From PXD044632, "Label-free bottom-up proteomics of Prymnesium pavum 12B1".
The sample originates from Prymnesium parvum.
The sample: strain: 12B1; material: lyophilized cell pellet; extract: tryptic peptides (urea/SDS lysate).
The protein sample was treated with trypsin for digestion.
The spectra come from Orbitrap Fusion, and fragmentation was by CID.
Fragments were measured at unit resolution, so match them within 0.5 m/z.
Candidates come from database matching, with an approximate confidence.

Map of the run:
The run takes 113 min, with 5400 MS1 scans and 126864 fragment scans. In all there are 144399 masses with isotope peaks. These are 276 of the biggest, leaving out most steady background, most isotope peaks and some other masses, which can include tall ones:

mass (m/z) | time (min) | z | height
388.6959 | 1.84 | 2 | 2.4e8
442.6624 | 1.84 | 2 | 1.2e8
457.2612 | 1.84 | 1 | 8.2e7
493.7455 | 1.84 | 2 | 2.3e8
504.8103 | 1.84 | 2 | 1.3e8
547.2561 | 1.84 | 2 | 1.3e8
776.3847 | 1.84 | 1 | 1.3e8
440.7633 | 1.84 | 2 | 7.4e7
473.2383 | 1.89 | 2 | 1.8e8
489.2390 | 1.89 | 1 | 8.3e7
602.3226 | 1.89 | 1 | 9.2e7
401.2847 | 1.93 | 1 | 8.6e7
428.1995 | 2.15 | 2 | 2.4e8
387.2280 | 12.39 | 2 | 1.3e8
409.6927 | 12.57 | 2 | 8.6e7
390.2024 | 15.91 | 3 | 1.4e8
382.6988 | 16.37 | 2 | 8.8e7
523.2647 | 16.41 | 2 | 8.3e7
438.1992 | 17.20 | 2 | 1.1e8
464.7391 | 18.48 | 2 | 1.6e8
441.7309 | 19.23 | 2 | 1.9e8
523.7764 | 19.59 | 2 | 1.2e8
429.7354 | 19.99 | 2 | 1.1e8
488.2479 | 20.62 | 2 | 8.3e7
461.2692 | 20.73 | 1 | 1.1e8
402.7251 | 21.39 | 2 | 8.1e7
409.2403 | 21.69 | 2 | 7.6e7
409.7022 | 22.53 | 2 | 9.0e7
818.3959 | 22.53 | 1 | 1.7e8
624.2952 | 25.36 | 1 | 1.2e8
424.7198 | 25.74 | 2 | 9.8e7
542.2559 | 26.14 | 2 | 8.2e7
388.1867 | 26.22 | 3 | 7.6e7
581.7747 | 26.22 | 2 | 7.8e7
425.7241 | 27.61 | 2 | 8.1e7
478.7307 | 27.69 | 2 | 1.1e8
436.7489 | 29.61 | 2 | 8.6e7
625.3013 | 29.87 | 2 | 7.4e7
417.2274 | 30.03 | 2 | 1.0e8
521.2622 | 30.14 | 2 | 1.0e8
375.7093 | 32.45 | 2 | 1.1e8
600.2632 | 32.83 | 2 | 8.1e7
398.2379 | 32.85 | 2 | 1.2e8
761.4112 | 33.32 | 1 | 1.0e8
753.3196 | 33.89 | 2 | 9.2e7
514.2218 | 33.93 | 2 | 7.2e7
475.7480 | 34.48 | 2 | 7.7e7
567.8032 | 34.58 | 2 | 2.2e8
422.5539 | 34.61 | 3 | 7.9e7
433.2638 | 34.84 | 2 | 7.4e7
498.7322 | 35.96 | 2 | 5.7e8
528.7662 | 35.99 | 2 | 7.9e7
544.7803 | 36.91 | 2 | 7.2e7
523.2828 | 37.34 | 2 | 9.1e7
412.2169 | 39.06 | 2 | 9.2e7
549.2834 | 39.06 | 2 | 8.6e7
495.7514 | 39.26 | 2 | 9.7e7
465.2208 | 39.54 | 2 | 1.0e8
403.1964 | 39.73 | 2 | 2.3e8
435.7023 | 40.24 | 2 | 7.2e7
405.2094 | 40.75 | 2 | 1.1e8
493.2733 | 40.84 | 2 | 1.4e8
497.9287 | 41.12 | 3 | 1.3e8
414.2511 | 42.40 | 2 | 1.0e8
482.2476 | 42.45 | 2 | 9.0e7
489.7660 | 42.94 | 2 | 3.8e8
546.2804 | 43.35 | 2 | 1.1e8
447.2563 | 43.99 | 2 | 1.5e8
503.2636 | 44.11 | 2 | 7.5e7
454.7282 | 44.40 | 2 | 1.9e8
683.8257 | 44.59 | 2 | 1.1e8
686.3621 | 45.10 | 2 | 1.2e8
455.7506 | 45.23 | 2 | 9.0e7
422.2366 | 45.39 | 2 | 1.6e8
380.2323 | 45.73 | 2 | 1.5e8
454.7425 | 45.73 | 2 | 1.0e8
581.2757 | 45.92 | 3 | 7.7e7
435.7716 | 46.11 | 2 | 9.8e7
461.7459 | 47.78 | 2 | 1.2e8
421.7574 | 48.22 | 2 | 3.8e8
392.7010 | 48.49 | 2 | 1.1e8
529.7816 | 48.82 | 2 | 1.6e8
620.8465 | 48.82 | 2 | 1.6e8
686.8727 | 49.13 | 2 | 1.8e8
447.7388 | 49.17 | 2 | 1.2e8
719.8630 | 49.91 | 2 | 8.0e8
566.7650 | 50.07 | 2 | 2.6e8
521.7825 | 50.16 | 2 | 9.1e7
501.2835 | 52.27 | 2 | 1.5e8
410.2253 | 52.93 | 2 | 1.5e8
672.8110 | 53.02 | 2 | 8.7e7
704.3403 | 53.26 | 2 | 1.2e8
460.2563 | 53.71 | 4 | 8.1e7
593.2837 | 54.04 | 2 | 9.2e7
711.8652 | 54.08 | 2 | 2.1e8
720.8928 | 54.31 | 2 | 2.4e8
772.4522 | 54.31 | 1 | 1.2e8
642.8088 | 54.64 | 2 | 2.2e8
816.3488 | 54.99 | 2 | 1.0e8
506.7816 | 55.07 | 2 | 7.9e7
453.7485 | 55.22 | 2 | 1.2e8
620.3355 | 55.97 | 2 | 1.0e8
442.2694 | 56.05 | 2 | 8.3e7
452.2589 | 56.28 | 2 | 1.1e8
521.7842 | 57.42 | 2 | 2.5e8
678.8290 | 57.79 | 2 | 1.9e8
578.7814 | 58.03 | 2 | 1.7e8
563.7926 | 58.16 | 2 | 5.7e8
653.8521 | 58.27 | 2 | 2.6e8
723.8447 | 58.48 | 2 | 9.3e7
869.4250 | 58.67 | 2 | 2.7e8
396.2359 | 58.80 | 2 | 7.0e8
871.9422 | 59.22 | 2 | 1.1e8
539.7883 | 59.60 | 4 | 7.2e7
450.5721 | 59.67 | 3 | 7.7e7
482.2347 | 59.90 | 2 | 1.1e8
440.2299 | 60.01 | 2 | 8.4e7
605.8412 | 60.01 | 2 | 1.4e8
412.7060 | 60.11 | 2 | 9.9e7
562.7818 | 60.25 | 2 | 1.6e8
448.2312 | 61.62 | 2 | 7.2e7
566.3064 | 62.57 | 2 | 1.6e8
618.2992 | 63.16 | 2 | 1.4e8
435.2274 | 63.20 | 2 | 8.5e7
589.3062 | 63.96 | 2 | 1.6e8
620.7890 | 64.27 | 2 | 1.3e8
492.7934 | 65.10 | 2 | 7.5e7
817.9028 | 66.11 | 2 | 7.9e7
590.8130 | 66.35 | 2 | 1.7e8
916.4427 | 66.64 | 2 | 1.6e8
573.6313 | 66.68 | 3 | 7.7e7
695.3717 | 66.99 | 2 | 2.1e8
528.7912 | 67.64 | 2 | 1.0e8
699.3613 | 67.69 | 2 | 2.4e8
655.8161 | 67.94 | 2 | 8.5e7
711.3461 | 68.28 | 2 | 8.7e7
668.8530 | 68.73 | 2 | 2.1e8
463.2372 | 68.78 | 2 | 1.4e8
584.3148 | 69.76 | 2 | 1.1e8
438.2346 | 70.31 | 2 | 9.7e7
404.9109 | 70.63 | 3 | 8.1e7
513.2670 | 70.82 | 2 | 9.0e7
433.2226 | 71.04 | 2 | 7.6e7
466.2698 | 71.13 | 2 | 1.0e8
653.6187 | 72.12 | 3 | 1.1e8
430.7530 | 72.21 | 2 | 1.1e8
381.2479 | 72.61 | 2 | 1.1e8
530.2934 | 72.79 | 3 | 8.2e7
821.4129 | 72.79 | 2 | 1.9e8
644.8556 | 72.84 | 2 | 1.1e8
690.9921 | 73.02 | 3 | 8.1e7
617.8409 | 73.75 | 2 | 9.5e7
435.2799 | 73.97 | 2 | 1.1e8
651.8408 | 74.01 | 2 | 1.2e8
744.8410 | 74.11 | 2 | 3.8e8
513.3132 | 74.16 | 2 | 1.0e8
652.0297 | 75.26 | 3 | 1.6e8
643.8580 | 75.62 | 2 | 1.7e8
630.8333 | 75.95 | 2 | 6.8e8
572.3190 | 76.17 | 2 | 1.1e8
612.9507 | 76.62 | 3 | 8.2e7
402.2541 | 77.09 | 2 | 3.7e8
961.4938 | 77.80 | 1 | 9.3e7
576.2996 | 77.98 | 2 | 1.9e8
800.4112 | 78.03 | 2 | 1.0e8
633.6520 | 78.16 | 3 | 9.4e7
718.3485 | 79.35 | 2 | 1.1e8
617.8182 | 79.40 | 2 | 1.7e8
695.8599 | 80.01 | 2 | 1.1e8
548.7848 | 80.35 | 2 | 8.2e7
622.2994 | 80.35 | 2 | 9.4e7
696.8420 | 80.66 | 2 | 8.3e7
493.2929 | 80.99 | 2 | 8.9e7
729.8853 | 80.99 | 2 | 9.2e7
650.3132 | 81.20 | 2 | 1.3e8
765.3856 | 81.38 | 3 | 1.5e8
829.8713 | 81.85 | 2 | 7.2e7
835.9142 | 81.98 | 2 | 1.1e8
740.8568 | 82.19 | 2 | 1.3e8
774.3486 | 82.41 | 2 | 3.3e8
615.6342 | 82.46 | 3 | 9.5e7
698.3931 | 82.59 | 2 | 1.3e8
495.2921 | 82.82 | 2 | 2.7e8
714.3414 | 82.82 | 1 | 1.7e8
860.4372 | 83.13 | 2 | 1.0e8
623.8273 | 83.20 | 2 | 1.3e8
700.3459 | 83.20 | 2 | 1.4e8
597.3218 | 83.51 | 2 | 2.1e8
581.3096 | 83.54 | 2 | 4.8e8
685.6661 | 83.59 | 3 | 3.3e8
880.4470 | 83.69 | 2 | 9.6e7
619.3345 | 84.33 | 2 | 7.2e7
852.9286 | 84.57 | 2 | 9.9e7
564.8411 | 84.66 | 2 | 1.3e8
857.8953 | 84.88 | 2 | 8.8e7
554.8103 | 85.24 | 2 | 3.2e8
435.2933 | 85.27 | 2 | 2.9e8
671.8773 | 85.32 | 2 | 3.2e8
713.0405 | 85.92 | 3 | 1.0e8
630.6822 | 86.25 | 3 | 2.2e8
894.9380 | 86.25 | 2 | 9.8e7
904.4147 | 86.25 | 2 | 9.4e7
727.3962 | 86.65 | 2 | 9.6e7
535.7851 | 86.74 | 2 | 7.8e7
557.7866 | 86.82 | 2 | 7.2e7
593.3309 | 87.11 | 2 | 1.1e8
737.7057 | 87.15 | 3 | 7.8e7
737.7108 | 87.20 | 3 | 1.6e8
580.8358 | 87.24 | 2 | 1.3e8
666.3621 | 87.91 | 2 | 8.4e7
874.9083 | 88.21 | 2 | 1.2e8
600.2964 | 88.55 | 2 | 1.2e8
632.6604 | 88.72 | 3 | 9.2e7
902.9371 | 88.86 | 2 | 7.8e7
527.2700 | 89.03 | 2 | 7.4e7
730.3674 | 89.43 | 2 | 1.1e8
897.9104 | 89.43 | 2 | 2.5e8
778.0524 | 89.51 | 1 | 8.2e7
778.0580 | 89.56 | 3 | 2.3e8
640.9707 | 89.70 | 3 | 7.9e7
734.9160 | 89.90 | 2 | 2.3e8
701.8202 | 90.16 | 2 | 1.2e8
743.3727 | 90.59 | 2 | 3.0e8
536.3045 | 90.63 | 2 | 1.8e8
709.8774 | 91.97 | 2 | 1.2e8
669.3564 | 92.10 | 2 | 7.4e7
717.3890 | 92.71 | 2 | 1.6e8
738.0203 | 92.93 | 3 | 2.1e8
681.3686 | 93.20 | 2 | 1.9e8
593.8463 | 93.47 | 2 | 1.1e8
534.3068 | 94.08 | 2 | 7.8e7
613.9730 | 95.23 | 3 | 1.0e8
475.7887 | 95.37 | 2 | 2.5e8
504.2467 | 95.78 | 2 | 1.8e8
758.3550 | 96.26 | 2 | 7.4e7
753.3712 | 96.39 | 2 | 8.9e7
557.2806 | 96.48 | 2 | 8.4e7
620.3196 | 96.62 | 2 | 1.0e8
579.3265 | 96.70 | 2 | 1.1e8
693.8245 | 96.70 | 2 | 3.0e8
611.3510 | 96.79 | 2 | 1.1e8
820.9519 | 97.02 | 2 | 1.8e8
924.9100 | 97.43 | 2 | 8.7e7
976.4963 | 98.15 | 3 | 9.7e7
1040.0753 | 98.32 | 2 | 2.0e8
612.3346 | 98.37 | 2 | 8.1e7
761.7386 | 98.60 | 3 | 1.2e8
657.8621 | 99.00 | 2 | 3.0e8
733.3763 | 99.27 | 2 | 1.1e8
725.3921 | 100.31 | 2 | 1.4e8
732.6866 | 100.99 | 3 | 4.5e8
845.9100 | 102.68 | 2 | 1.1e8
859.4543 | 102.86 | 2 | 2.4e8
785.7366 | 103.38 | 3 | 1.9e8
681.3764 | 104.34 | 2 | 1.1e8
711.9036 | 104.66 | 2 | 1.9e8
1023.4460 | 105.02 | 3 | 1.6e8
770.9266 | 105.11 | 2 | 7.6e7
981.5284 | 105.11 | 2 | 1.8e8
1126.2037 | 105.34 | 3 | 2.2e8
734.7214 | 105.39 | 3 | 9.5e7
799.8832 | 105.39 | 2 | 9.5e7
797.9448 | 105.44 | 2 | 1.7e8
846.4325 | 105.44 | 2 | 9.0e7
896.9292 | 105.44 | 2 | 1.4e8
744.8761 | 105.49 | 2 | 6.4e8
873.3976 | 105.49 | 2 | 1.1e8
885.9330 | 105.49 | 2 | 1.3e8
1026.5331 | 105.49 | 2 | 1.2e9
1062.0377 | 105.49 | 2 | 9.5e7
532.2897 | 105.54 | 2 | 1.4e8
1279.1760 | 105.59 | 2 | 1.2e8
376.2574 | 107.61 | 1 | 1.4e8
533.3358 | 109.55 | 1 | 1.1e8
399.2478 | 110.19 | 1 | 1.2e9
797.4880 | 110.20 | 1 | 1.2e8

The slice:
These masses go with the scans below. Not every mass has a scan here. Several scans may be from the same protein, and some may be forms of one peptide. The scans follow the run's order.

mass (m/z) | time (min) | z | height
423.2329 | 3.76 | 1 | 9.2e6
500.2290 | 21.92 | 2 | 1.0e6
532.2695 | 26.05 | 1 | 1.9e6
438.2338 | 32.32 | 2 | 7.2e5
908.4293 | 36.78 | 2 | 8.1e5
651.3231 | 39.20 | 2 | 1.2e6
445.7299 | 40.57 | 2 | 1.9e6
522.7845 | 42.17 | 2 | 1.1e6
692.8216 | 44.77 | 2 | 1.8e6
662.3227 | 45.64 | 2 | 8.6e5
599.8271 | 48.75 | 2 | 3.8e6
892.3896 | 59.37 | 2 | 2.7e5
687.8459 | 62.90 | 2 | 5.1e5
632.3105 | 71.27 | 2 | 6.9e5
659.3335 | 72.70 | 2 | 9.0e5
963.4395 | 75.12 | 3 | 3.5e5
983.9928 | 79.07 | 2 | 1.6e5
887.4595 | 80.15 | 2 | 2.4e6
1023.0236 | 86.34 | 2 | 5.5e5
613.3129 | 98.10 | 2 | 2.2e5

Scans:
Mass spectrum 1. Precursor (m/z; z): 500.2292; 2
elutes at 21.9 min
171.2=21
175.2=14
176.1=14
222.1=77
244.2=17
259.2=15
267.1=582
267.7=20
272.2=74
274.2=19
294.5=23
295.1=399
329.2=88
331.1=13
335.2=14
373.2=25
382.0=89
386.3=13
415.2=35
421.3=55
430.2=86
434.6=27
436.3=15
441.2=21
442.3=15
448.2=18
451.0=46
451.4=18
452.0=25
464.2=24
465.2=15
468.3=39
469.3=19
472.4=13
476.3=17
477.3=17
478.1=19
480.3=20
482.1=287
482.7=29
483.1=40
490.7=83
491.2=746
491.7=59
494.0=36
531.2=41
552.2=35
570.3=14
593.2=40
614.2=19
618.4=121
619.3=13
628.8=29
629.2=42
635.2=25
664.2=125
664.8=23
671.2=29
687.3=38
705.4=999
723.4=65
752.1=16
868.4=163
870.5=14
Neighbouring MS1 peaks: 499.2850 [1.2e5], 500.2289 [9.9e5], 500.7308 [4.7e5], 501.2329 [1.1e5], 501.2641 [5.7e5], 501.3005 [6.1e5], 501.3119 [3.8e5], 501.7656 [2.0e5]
Rank 1: MYSSTTGPR - confident, 99%
From: Ubiquitin-like modifier-activating enzyme 5 (AB1Y20_004122, A0AB34J9L0)
Fragment annotation: 705.4 = y7, 491.2 = precursor-18^2+, 267.1 = a2, 295.1 = b2, 868.4 = y8, 618.4 = y6, 382.0 = b3, 329.2 = y3, 430.2 = y4, 272.2 = y2, 531.2 = y5, 687.3 = y7-18, 552.2 = b5-18, 671.2 = b6, 441.2 = a4, 619.3 = y6 isotope

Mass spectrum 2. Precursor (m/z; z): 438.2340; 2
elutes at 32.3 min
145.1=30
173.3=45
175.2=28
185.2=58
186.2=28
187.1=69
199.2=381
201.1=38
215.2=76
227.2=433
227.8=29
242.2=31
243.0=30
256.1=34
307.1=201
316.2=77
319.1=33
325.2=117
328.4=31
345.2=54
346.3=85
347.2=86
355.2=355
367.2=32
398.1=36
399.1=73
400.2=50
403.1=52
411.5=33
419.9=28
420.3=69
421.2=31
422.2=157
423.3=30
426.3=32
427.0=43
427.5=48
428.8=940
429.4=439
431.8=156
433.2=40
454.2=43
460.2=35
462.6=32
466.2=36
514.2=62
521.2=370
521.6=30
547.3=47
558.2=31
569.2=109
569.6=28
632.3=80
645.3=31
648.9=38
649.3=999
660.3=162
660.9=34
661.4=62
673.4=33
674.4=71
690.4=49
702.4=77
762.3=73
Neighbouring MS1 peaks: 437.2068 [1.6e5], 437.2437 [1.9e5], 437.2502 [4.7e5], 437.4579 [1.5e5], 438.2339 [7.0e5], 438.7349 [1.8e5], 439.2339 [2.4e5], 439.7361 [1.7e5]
Rank 1: ILQVDC[+57.0215]K - confident, 99%
From: TIR domain-containing protein (AB1Y20_014418, A0AB34IEX8)
Fragment annotation: 649.3 = y5, 428.8 = precursor-18^2+, 227.2 = b2, 199.2 = a2, 521.2 = y4, 355.2 = b3, 307.1 = y2, 422.2 = y3, 325.2 = y5^2+, 569.2 = b5, 632.3 = y5-17, 762.3 = y6, 454.2 = b4, 423.3 = y3 isotope

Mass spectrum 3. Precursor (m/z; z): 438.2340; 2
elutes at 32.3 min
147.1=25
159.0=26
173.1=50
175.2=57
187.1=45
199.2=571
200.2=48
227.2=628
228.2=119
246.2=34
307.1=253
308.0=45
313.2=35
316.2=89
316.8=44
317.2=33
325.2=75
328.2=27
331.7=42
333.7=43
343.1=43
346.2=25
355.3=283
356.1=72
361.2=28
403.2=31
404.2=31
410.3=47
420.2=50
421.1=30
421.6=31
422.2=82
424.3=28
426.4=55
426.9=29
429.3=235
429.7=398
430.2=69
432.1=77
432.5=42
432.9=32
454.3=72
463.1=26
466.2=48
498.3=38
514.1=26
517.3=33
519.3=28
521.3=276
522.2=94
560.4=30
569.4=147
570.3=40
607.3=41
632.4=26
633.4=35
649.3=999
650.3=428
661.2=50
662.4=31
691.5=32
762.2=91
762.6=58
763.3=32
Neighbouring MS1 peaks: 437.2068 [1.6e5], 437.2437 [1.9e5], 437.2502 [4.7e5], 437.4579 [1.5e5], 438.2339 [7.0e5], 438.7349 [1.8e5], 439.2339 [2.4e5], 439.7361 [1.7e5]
The same precursor as scan 2 and at about the same time. Recurring here: scan 2's b3, b4, b5, y2, y3, y4, y5 and y6.
Rank 1: ILQVDC[+57.0215]K - confident, 99%
From: TIR domain-containing protein (AB1Y20_014418, A0AB34IEX8)
Fragment annotation: 649.3 = y5, 227.2 = b2, 199.2 = a2, 650.3 = y5 isotope, 355.3 = b3, 521.3 = y4, 307.1 = y2, 429.3 = precursor-18^2+, 569.4 = b5, 522.2 = y4 isotope, 762.2 = y6, 316.2 = y5-18^2+, 422.2 = y3, 356.1 = b3 isotope, 454.3 = b4, 570.3 = b5 isotope, 404.2 = y3-18, 147.1 = y1

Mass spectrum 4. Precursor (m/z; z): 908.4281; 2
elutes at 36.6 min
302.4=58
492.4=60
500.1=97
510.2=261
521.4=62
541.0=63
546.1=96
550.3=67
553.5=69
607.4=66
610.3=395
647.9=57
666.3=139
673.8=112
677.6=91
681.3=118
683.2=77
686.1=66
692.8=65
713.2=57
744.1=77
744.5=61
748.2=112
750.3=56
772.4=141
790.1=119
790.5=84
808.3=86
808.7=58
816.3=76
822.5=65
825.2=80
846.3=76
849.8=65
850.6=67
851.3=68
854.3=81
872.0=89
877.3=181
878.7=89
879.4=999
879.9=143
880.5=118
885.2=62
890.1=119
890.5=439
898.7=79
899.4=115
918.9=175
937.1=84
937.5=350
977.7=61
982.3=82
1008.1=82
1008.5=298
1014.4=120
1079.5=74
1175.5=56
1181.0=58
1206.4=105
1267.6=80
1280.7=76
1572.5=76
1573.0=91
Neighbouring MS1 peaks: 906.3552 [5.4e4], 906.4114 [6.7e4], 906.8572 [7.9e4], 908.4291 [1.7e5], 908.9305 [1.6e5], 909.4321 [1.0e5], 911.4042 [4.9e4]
Rank 1: SSATDSSTAEPTAPAPTPK - confident, 99%
From: Alpha,alpha-trehalose-phosphate synthase (UDP-forming) (AB1Y20_012486, A0AB34IKU1)
Fragment annotation: 879.4 = y9, 610.3 = y6, 937.5 = b10, 1008.5 = y10, 790.1 = b9-18, 681.3 = y7, 899.4 = precursor-18^2+, 1206.4 = b13, 808.3 = b9, 1267.6 = y13, 1572.5 = b17, 1079.5 = y11, 521.4 = a6

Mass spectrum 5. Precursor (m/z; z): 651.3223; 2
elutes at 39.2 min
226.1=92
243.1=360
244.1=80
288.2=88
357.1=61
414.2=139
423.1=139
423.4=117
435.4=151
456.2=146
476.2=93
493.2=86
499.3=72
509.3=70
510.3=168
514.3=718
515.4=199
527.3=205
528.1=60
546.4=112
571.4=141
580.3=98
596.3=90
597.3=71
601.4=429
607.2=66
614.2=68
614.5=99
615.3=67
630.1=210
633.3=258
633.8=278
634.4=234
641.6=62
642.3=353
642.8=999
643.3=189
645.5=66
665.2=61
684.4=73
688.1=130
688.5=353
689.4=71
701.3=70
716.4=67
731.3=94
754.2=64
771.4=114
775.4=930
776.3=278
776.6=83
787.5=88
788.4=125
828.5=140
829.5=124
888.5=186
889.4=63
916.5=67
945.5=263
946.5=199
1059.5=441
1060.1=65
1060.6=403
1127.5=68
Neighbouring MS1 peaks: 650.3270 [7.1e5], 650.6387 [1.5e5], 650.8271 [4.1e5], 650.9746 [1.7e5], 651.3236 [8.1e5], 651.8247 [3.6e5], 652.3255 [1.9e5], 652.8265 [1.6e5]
Rank 1: NQNGLSSSPEIR - confident, 99%
From: Alpha,alpha-trehalose-phosphate synthase (UDP-forming) (AB1Y20_012486, A0AB34IKU1)
Fragment annotation: 642.8 = precursor-18^2+, 775.4 = y7, 514.3 = y4, 1059.5 = y10, 601.4 = y5, 243.1 = b2, 688.5 = y6, 776.3 = y7 isotope, 945.5 = y9, 527.3 = b5, 515.4 = y4 isotope, 946.5 = y9 isotope, 888.5 = y8, 510.3 = b5-17, 414.2 = b4, 788.4 = b8, 771.4 = b8-17, 226.1 = b2-17, 596.3 = b6-18, 288.2 = y2, 684.4 = b7-17, 499.3 = a5, 689.4 = y6 isotope, 509.3 = b5-18, 701.3 = b7, 614.2 = b6, 1127.5 = b11, 889.4 = y8 isotope, 357.1 = b3, 528.1 = b5 isotope

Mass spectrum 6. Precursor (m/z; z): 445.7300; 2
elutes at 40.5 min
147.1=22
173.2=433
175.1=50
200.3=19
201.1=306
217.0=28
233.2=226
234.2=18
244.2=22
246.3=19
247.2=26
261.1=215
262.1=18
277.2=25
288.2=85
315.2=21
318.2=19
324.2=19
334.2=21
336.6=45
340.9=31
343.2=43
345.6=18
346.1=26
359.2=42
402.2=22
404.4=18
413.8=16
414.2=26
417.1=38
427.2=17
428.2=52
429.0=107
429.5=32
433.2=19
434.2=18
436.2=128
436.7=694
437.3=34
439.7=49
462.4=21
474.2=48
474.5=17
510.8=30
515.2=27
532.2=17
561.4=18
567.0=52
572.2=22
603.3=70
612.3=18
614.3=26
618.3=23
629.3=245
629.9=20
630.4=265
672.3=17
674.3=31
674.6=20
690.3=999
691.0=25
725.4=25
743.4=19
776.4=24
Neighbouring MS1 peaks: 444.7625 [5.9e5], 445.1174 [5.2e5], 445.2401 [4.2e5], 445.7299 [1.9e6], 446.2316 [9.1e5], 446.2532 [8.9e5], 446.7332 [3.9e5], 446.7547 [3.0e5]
Rank 1: SLSEDALR - confident, 99%
From: PH domain-containing protein (AB1Y20_002775, A0AB34JCS0)
Fragment annotation: 690.3 = y6, 436.7 = precursor-18^2+, 173.2 = a2, 201.1 = b2, 288.2 = b3 or y2, 175.1 = y1, 359.2 = y3, 417.1 = b4, 402.2 = y7^2+, 532.2 = b5

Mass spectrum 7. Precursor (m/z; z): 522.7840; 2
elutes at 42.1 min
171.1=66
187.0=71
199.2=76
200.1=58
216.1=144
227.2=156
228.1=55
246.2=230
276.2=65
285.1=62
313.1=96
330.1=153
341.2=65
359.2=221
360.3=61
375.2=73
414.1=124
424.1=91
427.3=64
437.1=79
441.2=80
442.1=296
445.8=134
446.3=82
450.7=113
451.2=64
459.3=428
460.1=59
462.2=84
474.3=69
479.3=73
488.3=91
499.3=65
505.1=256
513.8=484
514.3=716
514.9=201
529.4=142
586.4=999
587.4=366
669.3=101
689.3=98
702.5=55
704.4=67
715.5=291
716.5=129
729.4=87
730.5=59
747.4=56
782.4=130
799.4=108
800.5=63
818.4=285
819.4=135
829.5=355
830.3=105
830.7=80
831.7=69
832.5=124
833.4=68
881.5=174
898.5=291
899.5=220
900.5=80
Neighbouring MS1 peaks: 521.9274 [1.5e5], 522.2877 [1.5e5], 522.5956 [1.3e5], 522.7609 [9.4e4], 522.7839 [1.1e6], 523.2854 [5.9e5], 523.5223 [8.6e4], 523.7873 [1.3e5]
Rank 1: SGANEGGLLVK - confident, 99%
From: AB hydrolase-1 domain-containing protein (AB1Y20_019542, A0AB34JS29)
Fragment annotation: 586.4 = y6, 513.8 = precursor-18^2+, 459.3 = b5, 587.4 = y6 isotope, 829.5 = y8, 442.1 = b5-17, 715.5 = y7, 898.5 = b10, 246.2 = y2, 359.2 = y3, 881.5 = b10-17, 330.1 = b4, 216.1 = b3, 529.4 = y5, 782.4 = b9-17, 716.5 = y7 isotope, 450.7 = y9^2+, 799.4 = b9, 830.3 = y8 isotope, 669.3 = b8-17, 313.1 = b4-17, 900.5 = y9, 441.2 = b5-18, 479.3 = y10^2+, 341.2 = y3-18, 499.3 = b6-17, 800.5 = b9 isotope, 360.3 = y3 isotope, 460.1 = b5 isotope

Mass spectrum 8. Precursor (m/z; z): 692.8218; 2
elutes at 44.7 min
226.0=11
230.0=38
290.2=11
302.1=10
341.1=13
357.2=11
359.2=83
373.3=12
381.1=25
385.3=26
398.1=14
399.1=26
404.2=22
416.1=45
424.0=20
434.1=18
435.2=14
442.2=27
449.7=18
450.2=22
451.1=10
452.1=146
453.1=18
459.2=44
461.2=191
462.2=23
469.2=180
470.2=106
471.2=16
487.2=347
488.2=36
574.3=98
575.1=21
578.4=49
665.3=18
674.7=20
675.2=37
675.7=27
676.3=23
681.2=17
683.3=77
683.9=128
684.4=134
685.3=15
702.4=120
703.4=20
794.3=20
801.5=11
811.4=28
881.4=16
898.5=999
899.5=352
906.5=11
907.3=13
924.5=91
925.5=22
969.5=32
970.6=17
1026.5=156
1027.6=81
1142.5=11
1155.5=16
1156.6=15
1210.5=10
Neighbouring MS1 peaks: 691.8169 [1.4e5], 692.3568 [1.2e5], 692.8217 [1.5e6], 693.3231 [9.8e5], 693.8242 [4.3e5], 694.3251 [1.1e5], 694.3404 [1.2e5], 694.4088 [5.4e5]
Rank 1: NDEGAPVQLGNDR - confident, 99%
From: TIR domain-containing protein (AB1Y20_014418, A0AB34IEX8)
Fragment annotation: 898.5 = y8, 899.5 = y8 isotope, 487.2 = b5, 461.2 = y4, 469.2 = b5-18, 1026.5 = y10, 683.9 = precursor-18^2+, 702.4 = y6, 574.3 = y5, 924.5 = b9, 359.2 = b3, 1027.6 = y10 isotope, 683.3 = b7, 578.4 = y11^2+, 416.1 = b4, 459.2 = a5, 230.0 = b2, 488.2 = b5 isotope, 969.5 = y9, 811.4 = b8, 399.1 = b4-17, 462.2 = y4 isotope, 925.5 = b9 isotope, 404.2 = y3, 703.4 = y6 isotope, 970.6 = y9 isotope, 290.2 = y2

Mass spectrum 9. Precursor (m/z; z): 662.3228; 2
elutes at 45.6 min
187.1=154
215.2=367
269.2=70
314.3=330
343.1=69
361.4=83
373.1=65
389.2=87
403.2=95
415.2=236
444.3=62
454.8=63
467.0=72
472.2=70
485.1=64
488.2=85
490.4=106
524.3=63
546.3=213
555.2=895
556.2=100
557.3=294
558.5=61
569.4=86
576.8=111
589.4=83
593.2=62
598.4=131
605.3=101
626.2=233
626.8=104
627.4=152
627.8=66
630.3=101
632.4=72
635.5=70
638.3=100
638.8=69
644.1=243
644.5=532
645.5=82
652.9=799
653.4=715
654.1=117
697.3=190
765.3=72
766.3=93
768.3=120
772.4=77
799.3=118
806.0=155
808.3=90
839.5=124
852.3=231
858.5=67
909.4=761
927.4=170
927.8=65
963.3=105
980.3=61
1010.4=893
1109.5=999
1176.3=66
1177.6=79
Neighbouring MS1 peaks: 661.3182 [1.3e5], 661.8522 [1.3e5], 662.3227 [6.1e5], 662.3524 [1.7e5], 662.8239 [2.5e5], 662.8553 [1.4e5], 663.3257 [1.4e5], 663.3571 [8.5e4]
Rank 1: TIVTGSC[+57.0215]DETLK - confident, 99%
From: Uncharacterized protein (AB1Y20_020642, A0AB34JXG5)
Fragment annotation: 1109.5 = y10, 555.2 = y10^2+, 1010.4 = y9, 652.9 = precursor-18^2+, 909.4 = y8, 215.2 = b2, 314.3 = b3, 415.2 = b4, 852.3 = y7, 187.1 = a2, 490.4 = y4, 963.3 = b9, 605.3 = y5, 361.4 = y3, 1177.6 = b11, 765.3 = y6, 343.1 = y3-18, 444.3 = a5

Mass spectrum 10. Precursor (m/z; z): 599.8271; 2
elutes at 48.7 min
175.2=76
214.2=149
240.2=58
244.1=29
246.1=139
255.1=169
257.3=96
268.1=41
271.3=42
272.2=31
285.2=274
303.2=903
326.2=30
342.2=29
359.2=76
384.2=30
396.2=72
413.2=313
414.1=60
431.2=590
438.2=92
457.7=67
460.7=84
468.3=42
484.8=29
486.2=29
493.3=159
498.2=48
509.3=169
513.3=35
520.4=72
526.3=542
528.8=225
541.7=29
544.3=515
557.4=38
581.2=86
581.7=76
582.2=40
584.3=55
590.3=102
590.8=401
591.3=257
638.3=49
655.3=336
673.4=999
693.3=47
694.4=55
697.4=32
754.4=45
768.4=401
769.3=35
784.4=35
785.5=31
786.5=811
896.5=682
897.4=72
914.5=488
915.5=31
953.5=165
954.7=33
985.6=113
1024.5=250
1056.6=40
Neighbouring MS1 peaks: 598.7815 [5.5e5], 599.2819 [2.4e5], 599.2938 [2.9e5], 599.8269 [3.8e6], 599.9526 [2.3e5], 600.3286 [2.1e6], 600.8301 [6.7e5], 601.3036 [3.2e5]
Rank 1: AAAAQLELQGAR - confident, 99%
From: PH domain-containing protein (AB1Y20_002775, A0AB34JCS0)
Fragment annotation: 673.4 = y6, 303.2 = y3, 786.5 = y7, 896.5 = b9, 431.2 = y4, 526.3 = b6 or y5-18, 544.3 = y5, 914.5 = y8, 768.4 = b8, 590.8 = precursor-18^2+, 655.3 = b7, 413.2 = b5, 285.2 = b4, 1024.5 = b11, 528.8 = y10^2+, 509.3 = b6-17, 953.5 = b10, 493.3 = y9^2+, 214.2 = b3, 246.1 = y2, 985.6 = y9, 257.3 = a4, 175.2 = y1, 396.2 = b5-17, 457.7 = y8^2+, 638.3 = b7-17, 1056.6 = y10, 954.7 = b10 isotope, 915.5 = y8 isotope

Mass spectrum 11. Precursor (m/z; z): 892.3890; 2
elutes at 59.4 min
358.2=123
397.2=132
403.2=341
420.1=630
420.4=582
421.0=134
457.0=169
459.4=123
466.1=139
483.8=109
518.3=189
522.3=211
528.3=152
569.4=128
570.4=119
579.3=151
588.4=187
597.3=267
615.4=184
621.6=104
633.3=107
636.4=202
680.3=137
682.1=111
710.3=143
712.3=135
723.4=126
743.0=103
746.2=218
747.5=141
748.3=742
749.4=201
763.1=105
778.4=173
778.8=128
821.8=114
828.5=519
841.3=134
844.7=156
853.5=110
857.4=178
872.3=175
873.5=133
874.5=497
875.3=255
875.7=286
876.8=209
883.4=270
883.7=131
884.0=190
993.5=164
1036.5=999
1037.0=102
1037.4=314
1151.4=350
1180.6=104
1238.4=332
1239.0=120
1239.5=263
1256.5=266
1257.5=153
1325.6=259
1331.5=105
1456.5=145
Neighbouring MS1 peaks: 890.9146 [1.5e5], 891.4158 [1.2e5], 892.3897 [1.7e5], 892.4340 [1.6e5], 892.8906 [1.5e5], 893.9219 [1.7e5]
Rank 1: VEVMSSDPSESNPYSR - confident, 99%
From: Ubiquitin-like modifier-activating enzyme 5 (AB1Y20_004122, A0AB34J9L0)
Fragment annotation: 1036.5 = y9, 748.3 = b7, 1151.4 = y10, 1238.4 = y11, 883.4 = precursor-18^2+, 1325.6 = y12, 522.3 = y4, 636.4 = y5, 749.4 = b7 isotope, 518.3 = a5, 615.4 = b6-18, 778.4 = y14^2+, 528.3 = b5-18, 1456.5 = y13, 723.4 = y6, 459.4 = b4, 633.3 = b6

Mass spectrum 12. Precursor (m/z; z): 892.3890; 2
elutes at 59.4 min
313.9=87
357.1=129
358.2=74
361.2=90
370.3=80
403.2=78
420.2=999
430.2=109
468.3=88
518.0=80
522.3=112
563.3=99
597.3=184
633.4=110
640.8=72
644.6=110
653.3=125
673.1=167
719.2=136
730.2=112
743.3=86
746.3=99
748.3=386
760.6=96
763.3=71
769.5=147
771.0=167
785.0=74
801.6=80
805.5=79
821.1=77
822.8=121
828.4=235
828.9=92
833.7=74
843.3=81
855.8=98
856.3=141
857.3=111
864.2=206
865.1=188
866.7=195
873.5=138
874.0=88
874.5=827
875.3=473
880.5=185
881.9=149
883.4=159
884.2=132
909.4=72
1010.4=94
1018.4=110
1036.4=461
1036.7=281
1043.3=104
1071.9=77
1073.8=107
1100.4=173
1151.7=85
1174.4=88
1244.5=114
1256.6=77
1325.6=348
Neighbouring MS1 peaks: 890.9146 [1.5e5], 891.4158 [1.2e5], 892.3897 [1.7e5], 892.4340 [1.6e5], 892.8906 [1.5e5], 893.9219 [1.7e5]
The same precursor as scan 11 and at about the same time. Recurring here: scan 11's b6, b7, y4, y9, y10 and y12.
Rank 1: VEVMSSDPSESNPYSR - probable, 90%
From: Ubiquitin-like modifier-activating enzyme 5 (AB1Y20_004122, A0AB34J9L0)
Fragment annotation: 1036.4 = y9, 748.3 = b7, 1325.6 = y12, 883.4 = precursor-18^2+, 1244.5 = b12-18, 730.2 = b7-18, 522.3 = y4, 633.4 = b6, 1018.4 = y9-18, 1043.3 = b10-18, 1151.7 = y10

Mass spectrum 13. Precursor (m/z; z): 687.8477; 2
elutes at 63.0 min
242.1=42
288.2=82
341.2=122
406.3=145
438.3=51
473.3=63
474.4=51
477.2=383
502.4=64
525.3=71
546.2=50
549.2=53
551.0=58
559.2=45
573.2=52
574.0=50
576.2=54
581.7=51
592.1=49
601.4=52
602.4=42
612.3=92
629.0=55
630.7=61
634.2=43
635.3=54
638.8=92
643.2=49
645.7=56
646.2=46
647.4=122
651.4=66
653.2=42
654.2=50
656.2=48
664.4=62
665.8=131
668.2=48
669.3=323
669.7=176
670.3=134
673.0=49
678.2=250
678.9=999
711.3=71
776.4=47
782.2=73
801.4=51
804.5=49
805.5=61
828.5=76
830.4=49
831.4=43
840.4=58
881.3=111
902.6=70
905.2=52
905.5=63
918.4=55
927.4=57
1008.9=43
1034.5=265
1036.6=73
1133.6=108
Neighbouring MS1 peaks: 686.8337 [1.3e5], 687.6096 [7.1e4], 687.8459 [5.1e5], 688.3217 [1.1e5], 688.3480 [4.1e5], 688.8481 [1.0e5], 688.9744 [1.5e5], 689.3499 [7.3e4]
Rank 1: QLVEEEAVAC[+57.0215]VK - confident, 99%
From: AB hydrolase-1 domain-containing protein (AB1Y20_019542, A0AB34JS29)
Fragment annotation: 678.9 = precursor-18^2+, 477.2 = y4, 1034.5 = y9, 406.3 = y3, 341.2 = b3, 647.4 = y6, 881.3 = b8-17, 1133.6 = y10, 711.3 = b6-17, 905.5 = y8, 576.2 = y5, 776.4 = y7, 242.1 = b2

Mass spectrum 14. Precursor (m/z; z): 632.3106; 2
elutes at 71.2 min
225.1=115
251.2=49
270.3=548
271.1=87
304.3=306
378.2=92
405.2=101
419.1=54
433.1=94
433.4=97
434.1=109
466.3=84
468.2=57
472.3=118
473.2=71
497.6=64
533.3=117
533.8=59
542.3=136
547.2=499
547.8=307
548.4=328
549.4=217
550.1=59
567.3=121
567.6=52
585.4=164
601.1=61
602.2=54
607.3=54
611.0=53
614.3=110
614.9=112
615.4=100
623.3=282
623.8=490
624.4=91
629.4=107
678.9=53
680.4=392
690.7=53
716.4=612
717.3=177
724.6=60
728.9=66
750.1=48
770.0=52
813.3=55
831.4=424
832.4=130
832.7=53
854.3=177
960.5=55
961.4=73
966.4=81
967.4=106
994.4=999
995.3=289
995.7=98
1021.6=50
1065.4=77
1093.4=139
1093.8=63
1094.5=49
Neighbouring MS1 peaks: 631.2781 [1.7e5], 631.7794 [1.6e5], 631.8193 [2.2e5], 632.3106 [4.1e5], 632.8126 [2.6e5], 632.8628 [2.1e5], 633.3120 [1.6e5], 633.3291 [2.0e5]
Rank 1: GIVYDSPLDER - confident, 99%
From: Cytochrome P450 (AB1Y20_010366, A0AB34IS10)
Fragment annotation: 994.4 = y8, 716.4 = y6, 270.3 = b3, 547.2 = y9^2+, 623.8 = precursor-18^2+, 831.4 = y7, 304.3 = y2, 995.3 = y8 isotope, 717.3 = y6 isotope, 1093.4 = y9, 832.4 = y7 isotope, 629.4 = y5, 405.2 = a4, 433.4 = b4, 497.6 = y8^2+, 813.3 = y7-18, 960.5 = b9, 419.1 = y3, 607.3 = a6

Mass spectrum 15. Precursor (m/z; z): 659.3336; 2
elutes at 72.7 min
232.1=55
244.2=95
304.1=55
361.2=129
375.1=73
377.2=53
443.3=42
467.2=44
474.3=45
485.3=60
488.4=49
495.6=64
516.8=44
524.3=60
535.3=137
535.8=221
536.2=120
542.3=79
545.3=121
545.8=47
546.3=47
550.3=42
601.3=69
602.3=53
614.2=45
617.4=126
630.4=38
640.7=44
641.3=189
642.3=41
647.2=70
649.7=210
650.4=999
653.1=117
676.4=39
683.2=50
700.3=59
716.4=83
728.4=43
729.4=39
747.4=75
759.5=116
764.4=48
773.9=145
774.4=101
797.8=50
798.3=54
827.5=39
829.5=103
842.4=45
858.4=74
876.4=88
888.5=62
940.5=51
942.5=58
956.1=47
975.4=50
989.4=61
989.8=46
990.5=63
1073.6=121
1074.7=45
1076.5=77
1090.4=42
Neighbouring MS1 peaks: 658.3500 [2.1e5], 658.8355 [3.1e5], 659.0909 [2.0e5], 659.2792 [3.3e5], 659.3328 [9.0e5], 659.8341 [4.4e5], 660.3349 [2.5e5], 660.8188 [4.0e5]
Rank 1: QLTSEVDALEGR - confident, 99%
From: Uncharacterized protein (AB1Y20_000348, A0AB34K4G0)
Fragment annotation: 650.4 = precursor-18^2+, 641.3 = b6-17, 361.2 = y3, 545.3 = y5, 759.5 = y7, 542.3 = b5-17, 1076.5 = y10, 888.5 = y8, 232.1 = y2, 940.5 = b9-17, 975.4 = y9, 474.3 = y4, 827.5 = b8-17, 630.4 = a6

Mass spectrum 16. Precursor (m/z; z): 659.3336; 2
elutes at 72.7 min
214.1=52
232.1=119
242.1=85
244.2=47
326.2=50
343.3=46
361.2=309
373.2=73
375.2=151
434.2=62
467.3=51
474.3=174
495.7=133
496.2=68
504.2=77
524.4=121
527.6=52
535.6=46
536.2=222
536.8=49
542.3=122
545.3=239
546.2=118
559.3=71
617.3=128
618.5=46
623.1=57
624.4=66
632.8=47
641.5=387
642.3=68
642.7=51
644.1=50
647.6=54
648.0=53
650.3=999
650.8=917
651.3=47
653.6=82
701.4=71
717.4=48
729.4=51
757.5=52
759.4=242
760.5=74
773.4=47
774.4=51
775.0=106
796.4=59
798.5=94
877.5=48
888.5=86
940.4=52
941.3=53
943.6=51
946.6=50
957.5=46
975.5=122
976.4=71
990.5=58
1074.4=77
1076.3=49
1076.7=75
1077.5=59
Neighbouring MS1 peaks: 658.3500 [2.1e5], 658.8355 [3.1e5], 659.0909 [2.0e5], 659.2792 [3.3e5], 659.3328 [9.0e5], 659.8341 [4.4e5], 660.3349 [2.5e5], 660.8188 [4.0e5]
The same precursor as scan 15 and at about the same time. Shared peaks include that scan's y2, y3, y4, y5, y7, y8, y9 and y10.
Rank 1: QLTSEVDALEGR - confident, 99%
From: Uncharacterized protein (AB1Y20_000348, A0AB34K4G0)
Fragment annotation: 650.3 = precursor-18^2+, 361.2 = y3, 759.4 = y7, 545.3 = y5, 474.3 = y4, 542.3 = b5-17, 975.5 = y9, 232.1 = y2, 888.5 = y8, 242.1 = b2, 1076.7 = y10, 760.5 = y7 isotope, 976.4 = y9 isotope, 559.3 = b5, 1077.5 = y10 isotope, 940.4 = b9-17, 326.2 = b3-17, 773.4 = b7

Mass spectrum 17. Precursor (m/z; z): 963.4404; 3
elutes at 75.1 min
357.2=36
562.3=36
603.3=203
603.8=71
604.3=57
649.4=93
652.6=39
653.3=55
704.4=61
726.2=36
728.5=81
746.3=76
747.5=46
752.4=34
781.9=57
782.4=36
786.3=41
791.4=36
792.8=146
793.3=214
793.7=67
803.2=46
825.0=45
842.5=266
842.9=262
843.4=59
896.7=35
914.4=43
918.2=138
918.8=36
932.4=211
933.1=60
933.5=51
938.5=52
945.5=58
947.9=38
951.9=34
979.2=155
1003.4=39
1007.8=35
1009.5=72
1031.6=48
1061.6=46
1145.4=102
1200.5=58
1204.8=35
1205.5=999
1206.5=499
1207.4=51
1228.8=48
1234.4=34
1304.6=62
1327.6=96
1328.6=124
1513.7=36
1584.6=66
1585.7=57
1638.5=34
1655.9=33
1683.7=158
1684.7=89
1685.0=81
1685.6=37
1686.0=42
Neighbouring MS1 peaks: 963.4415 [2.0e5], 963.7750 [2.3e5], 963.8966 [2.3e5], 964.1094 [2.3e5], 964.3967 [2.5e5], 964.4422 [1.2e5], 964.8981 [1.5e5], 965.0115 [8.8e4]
Rank 1: TAWTGASAGEPQAVGEAVPSDDAASSAQEK - probable, 90%
From: Alpha,alpha-trehalose-phosphate synthase (UDP-forming) (AB1Y20_012486, A0AB34IKU1)
Fragment annotation: 1205.5 = y12, 1206.5 = y12 isotope, 842.5 = b18^2+, 793.3 = b17^2+, 932.4 = b10, 603.3 = y12^2+, 1683.7 = b18, 979.2 = y20^2+, 1327.6 = b14, 649.4 = y6, 1684.7 = b18 isotope, 728.5 = b8-18, 746.3 = b8, 1584.6 = b17, 1304.6 = y13, 1585.7 = b17 isotope, 747.5 = b8 isotope, 803.2 = b9, 914.4 = b10-18, 1003.4 = y10-18, 791.4 = y8, 1513.7 = b16, 562.3 = y5

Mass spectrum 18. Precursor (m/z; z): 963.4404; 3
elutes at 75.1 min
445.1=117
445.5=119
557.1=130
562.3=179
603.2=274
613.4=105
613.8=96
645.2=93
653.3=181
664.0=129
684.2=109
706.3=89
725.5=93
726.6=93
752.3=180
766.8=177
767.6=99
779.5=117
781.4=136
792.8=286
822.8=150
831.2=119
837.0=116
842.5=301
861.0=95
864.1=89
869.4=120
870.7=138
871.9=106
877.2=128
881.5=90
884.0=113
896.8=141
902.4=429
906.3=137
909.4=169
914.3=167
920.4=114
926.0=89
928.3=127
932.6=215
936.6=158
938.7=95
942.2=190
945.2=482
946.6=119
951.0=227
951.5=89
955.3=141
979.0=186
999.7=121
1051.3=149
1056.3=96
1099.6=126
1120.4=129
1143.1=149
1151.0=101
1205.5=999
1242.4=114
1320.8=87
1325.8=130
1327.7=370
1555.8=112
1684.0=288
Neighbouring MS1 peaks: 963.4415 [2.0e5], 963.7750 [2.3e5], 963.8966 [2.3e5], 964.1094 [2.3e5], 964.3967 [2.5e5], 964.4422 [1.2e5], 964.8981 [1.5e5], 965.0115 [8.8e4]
The same precursor as scan 17 and at about the same time. The peaks in common include scan 17's b10, b14, b18^2+, y5, y12 and y20^2+.
Rank 1: TAWTGASAGEPQAVGEAVPSDDAASSAQEK - probable, 90%
From: Alpha,alpha-trehalose-phosphate synthase (UDP-forming) (AB1Y20_012486, A0AB34IKU1)
Fragment annotation: 1205.5 = y12, 1327.7 = b14, 842.5 = b18^2+, 792.8 = b17^2+, 932.6 = b10, 979.0 = y20^2+, 562.3 = y5, 914.3 = b10-18, 906.3 = y9, 781.4 = y16^2+, 831.2 = y17^2+, 1151.0 = y24^2+

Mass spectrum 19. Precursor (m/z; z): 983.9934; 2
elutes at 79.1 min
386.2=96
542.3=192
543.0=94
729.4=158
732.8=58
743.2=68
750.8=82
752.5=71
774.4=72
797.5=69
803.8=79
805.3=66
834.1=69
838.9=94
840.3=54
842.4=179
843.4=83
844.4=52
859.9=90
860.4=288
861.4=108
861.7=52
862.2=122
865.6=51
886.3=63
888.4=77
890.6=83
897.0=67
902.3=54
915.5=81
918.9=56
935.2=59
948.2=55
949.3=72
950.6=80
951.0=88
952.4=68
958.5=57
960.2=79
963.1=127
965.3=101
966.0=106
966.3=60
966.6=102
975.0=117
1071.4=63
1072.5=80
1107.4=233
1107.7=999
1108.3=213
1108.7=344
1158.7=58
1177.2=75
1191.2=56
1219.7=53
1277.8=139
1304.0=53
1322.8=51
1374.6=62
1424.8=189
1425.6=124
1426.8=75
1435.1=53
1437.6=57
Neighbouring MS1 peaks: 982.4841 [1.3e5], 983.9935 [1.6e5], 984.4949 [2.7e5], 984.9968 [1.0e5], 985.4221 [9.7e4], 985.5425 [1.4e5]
Rank 1: EANDIM[+15.9949]GLPNSGPLPAQVK - probable, 90%
From: TIR domain-containing protein (AB1Y20_014418, A0AB34IEX8)
Fragment annotation: 1107.7 = y11, 860.4 = b8, 542.3 = y5, 1424.8 = y14, 842.4 = b8-18, 729.4 = b7-18, 1277.8 = y13, 975.0 = precursor-18^2+, 861.4 = b8 isotope, 543.0 = b5, 752.5 = y7, 1071.4 = b10

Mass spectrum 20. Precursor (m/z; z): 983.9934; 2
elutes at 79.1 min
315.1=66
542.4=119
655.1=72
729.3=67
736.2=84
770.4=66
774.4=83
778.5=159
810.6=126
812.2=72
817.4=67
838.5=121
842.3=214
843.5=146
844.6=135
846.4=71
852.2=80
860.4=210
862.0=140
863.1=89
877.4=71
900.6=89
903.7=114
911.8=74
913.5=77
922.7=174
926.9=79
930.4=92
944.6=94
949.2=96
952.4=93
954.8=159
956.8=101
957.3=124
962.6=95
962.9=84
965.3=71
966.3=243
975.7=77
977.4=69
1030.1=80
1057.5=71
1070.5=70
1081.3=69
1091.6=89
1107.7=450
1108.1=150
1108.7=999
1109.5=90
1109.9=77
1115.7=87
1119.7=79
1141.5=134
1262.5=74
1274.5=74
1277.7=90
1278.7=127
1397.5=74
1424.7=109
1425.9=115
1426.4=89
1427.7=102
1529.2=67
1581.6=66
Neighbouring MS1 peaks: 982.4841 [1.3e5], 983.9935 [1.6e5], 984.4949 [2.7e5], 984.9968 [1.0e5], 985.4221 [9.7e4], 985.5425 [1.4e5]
The same precursor as scan 19 and at about the same time. Shared peaks include that scan's b8, y5, y11, y13 and y14.
Rank 1: EANDIM[+15.9949]GLPNSGPLPAQVK - probable, 90%
From: TIR domain-containing protein (AB1Y20_014418, A0AB34IEX8)
Fragment annotation: 1107.7 = y11, 842.3 = b8-18, 860.4 = b8, 1141.5 = b11-17, 957.3 = b9, 542.4 = y5, 1425.9 = b14, 1424.7 = y14, 1277.7 = y13, 729.3 = b7-18, 315.1 = b3

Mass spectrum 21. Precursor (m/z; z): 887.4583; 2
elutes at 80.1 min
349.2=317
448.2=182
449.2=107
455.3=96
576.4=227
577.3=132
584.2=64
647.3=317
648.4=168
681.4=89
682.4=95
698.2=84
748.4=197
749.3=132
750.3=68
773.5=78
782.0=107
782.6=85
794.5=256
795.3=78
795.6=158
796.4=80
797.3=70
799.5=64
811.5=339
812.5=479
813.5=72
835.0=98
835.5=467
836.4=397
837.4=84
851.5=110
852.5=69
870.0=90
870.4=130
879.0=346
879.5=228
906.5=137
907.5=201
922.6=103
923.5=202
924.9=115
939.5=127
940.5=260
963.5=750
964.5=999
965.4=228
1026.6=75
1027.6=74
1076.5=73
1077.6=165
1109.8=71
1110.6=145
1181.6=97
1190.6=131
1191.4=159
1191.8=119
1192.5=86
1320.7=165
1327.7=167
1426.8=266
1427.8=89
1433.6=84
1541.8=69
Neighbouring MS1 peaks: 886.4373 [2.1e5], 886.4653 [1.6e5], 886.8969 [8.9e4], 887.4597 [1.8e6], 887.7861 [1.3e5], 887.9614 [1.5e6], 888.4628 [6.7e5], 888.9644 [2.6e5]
Rank 1: IVELENLGASTAQVDSK - confident, 99%
From: PH domain-containing protein (AB1Y20_002775, A0AB34JCS0)
Fragment annotation: 963.5 = y10, 835.5 = y8, 811.5 = b7, 349.2 = y3, 647.3 = y6, 794.5 = b7-17, 576.4 = y5, 748.4 = y7, 448.2 = y4, 648.4 = y6 isotope, 1110.6 = b11-17, 906.5 = y9, 1190.6 = y12, 939.5 = b9, 851.5 = b8-17, 922.6 = b9-17, 1181.6 = b12-17, 455.3 = b4, 681.4 = b6-17, 1026.6 = b10, 1076.5 = y11, 1109.8 = b11-18, 852.5 = b8-17 isotope, 584.2 = b5

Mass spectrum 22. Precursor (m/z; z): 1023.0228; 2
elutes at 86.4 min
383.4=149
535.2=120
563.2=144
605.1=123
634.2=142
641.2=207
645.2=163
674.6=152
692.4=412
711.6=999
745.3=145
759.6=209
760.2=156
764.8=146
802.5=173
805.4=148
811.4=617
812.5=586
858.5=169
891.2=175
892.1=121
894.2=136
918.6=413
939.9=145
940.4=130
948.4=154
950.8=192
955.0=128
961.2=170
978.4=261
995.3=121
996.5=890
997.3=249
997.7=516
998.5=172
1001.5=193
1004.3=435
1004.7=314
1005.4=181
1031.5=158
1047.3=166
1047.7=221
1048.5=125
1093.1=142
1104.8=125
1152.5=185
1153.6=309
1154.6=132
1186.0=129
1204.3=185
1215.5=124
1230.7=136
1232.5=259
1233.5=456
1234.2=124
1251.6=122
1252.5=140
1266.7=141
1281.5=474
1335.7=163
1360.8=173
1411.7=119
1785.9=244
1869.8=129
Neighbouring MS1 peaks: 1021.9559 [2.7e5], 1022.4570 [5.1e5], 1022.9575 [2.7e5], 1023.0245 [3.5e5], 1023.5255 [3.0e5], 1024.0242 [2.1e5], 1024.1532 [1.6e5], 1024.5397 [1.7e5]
Rank 1: SLSLDGQNQALLISGESGAGK - probable, 90%
From: Myosin-1 (AB1Y20_021645, A0AB34JIV0)
Fragment annotation: 996.5 = b10-18, 918.6 = y10, 692.4 = y8, 1335.7 = b13-18, 1031.5 = y11, 383.4 = b4-18, 805.4 = y9, 1230.7 = y13, 605.1 = y7

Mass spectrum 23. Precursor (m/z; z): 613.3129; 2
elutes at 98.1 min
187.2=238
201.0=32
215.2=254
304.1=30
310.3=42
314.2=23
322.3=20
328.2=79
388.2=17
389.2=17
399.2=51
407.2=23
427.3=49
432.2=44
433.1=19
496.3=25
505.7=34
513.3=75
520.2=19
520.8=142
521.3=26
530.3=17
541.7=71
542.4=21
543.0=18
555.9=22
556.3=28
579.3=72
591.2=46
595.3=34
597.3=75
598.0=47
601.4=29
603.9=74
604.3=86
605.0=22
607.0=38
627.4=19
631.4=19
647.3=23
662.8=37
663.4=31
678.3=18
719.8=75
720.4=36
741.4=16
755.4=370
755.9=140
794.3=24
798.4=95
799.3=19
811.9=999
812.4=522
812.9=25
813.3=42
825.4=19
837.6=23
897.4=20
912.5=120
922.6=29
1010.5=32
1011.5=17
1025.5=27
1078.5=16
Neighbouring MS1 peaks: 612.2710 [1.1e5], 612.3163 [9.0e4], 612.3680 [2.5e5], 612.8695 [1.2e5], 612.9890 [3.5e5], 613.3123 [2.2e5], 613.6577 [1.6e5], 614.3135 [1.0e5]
Rank 1: SLISM[+15.9949]VFQER - probable, 90%
From: PH domain-containing protein (AB1Y20_002775, A0AB34JCS0)
Fragment annotation: 912.5 = y7, 604.3 = precursor-18^2+, 513.3 = y8^2+, 579.3 = y4, 432.2 = y3, 201.0 = b2, 304.1 = y2, 922.6 = b8, 1025.5 = y8, 794.3 = b7, 647.3 = b6, 314.2 = b3

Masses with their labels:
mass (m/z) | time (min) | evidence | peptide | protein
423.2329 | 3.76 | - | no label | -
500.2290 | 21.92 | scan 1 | MYSSTTGPR | Ubiquitin-like modifier-activating enzyme 5 (A0AB34J9L0)
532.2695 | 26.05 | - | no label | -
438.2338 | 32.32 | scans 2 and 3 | ILQVDC[+57.0215]K | TIR domain-containing protein (A0AB34IEX8)
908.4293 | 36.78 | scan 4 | SSATDSSTAEPTAPAPTPK | Alpha,alpha-trehalose-phosphate synthase (UDP-forming) (A0AB34IKU1)
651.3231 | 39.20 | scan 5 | NQNGLSSSPEIR | Alpha,alpha-trehalose-phosphate synthase (UDP-forming) (A0AB34IKU1)
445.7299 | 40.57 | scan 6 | SLSEDALR | PH domain-containing protein (A0AB34JCS0)
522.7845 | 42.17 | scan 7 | SGANEGGLLVK | AB hydrolase-1 domain-containing protein (A0AB34JS29)
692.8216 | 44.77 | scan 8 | NDEGAPVQLGNDR | TIR domain-containing protein (A0AB34IEX8)
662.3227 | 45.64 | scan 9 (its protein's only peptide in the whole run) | TIVTGSC[+57.0215]DETLK | Uncharacterized protein (A0AB34JXG5) (rests on one peptide)
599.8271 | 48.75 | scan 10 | AAAAQLELQGAR | PH domain-containing protein (A0AB34JCS0)
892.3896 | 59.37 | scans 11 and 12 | VEVMSSDPSESNPYSR | Ubiquitin-like modifier-activating enzyme 5 (A0AB34J9L0)
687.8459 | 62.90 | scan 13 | QLVEEEAVAC[+57.0215]VK | AB hydrolase-1 domain-containing protein (A0AB34JS29)
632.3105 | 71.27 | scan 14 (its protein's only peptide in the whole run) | GIVYDSPLDER | Cytochrome P450 (A0AB34IS10) (rests on one peptide)
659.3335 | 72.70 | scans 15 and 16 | QLTSEVDALEGR | Uncharacterized protein (A0AB34K4G0)
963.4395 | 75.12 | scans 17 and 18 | TAWTGASAGEPQAVGEAVPSDDAASSAQEK | Alpha,alpha-trehalose-phosphate synthase (UDP-forming) (A0AB34IKU1)
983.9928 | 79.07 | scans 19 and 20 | EANDIM[+15.9949]GLPNSGPLPAQVK | TIR domain-containing protein (A0AB34IEX8)
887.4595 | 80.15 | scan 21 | IVELENLGASTAQVDSK | PH domain-containing protein (A0AB34JCS0)
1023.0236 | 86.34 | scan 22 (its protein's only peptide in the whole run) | SLSLDGQNQALLISGESGAGK | Myosin-1 (A0AB34JIV0) (rests on one peptide)
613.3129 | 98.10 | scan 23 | SLISM[+15.9949]VFQER | PH domain-containing protein (A0AB34JCS0)

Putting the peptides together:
- Scans 1, 11 and 12: 2 peptides of Ubiquitin-like modifier-activating enzyme 5 (AB1Y20_004122, A0AB34J9L0). These scans cover residues 42-50 and 57-72 of its 322 residues.
- Scans 2, 3, 8, 19 and 20: 3 peptides of TIR domain-containing protein (AB1Y20_014418, A0AB34IEX8). These scans cover residues 10-22, 315-321 and 372-390 of its 398 residues.
- Scans 4, 5, 17 and 18: 3 peptides of Alpha,alpha-trehalose-phosphate synthase (UDP-forming) (AB1Y20_012486, A0AB34IKU1). These scans cover residues 280-328 and 669-680 of its 1130 residues.
- Scans 6, 10, 21 and 23: 4 peptides of PH domain-containing protein (AB1Y20_002775, A0AB34JCS0). These scans cover residues 138-149, 153-160, 214-223 and 301-317 of its 359 residues.
- Scans 7 and 13: 2 peptides of AB hydrolase-1 domain-containing protein (AB1Y20_019542, A0AB34JS29). These scans cover residues 117-127 and 170-181 of its 463 residues.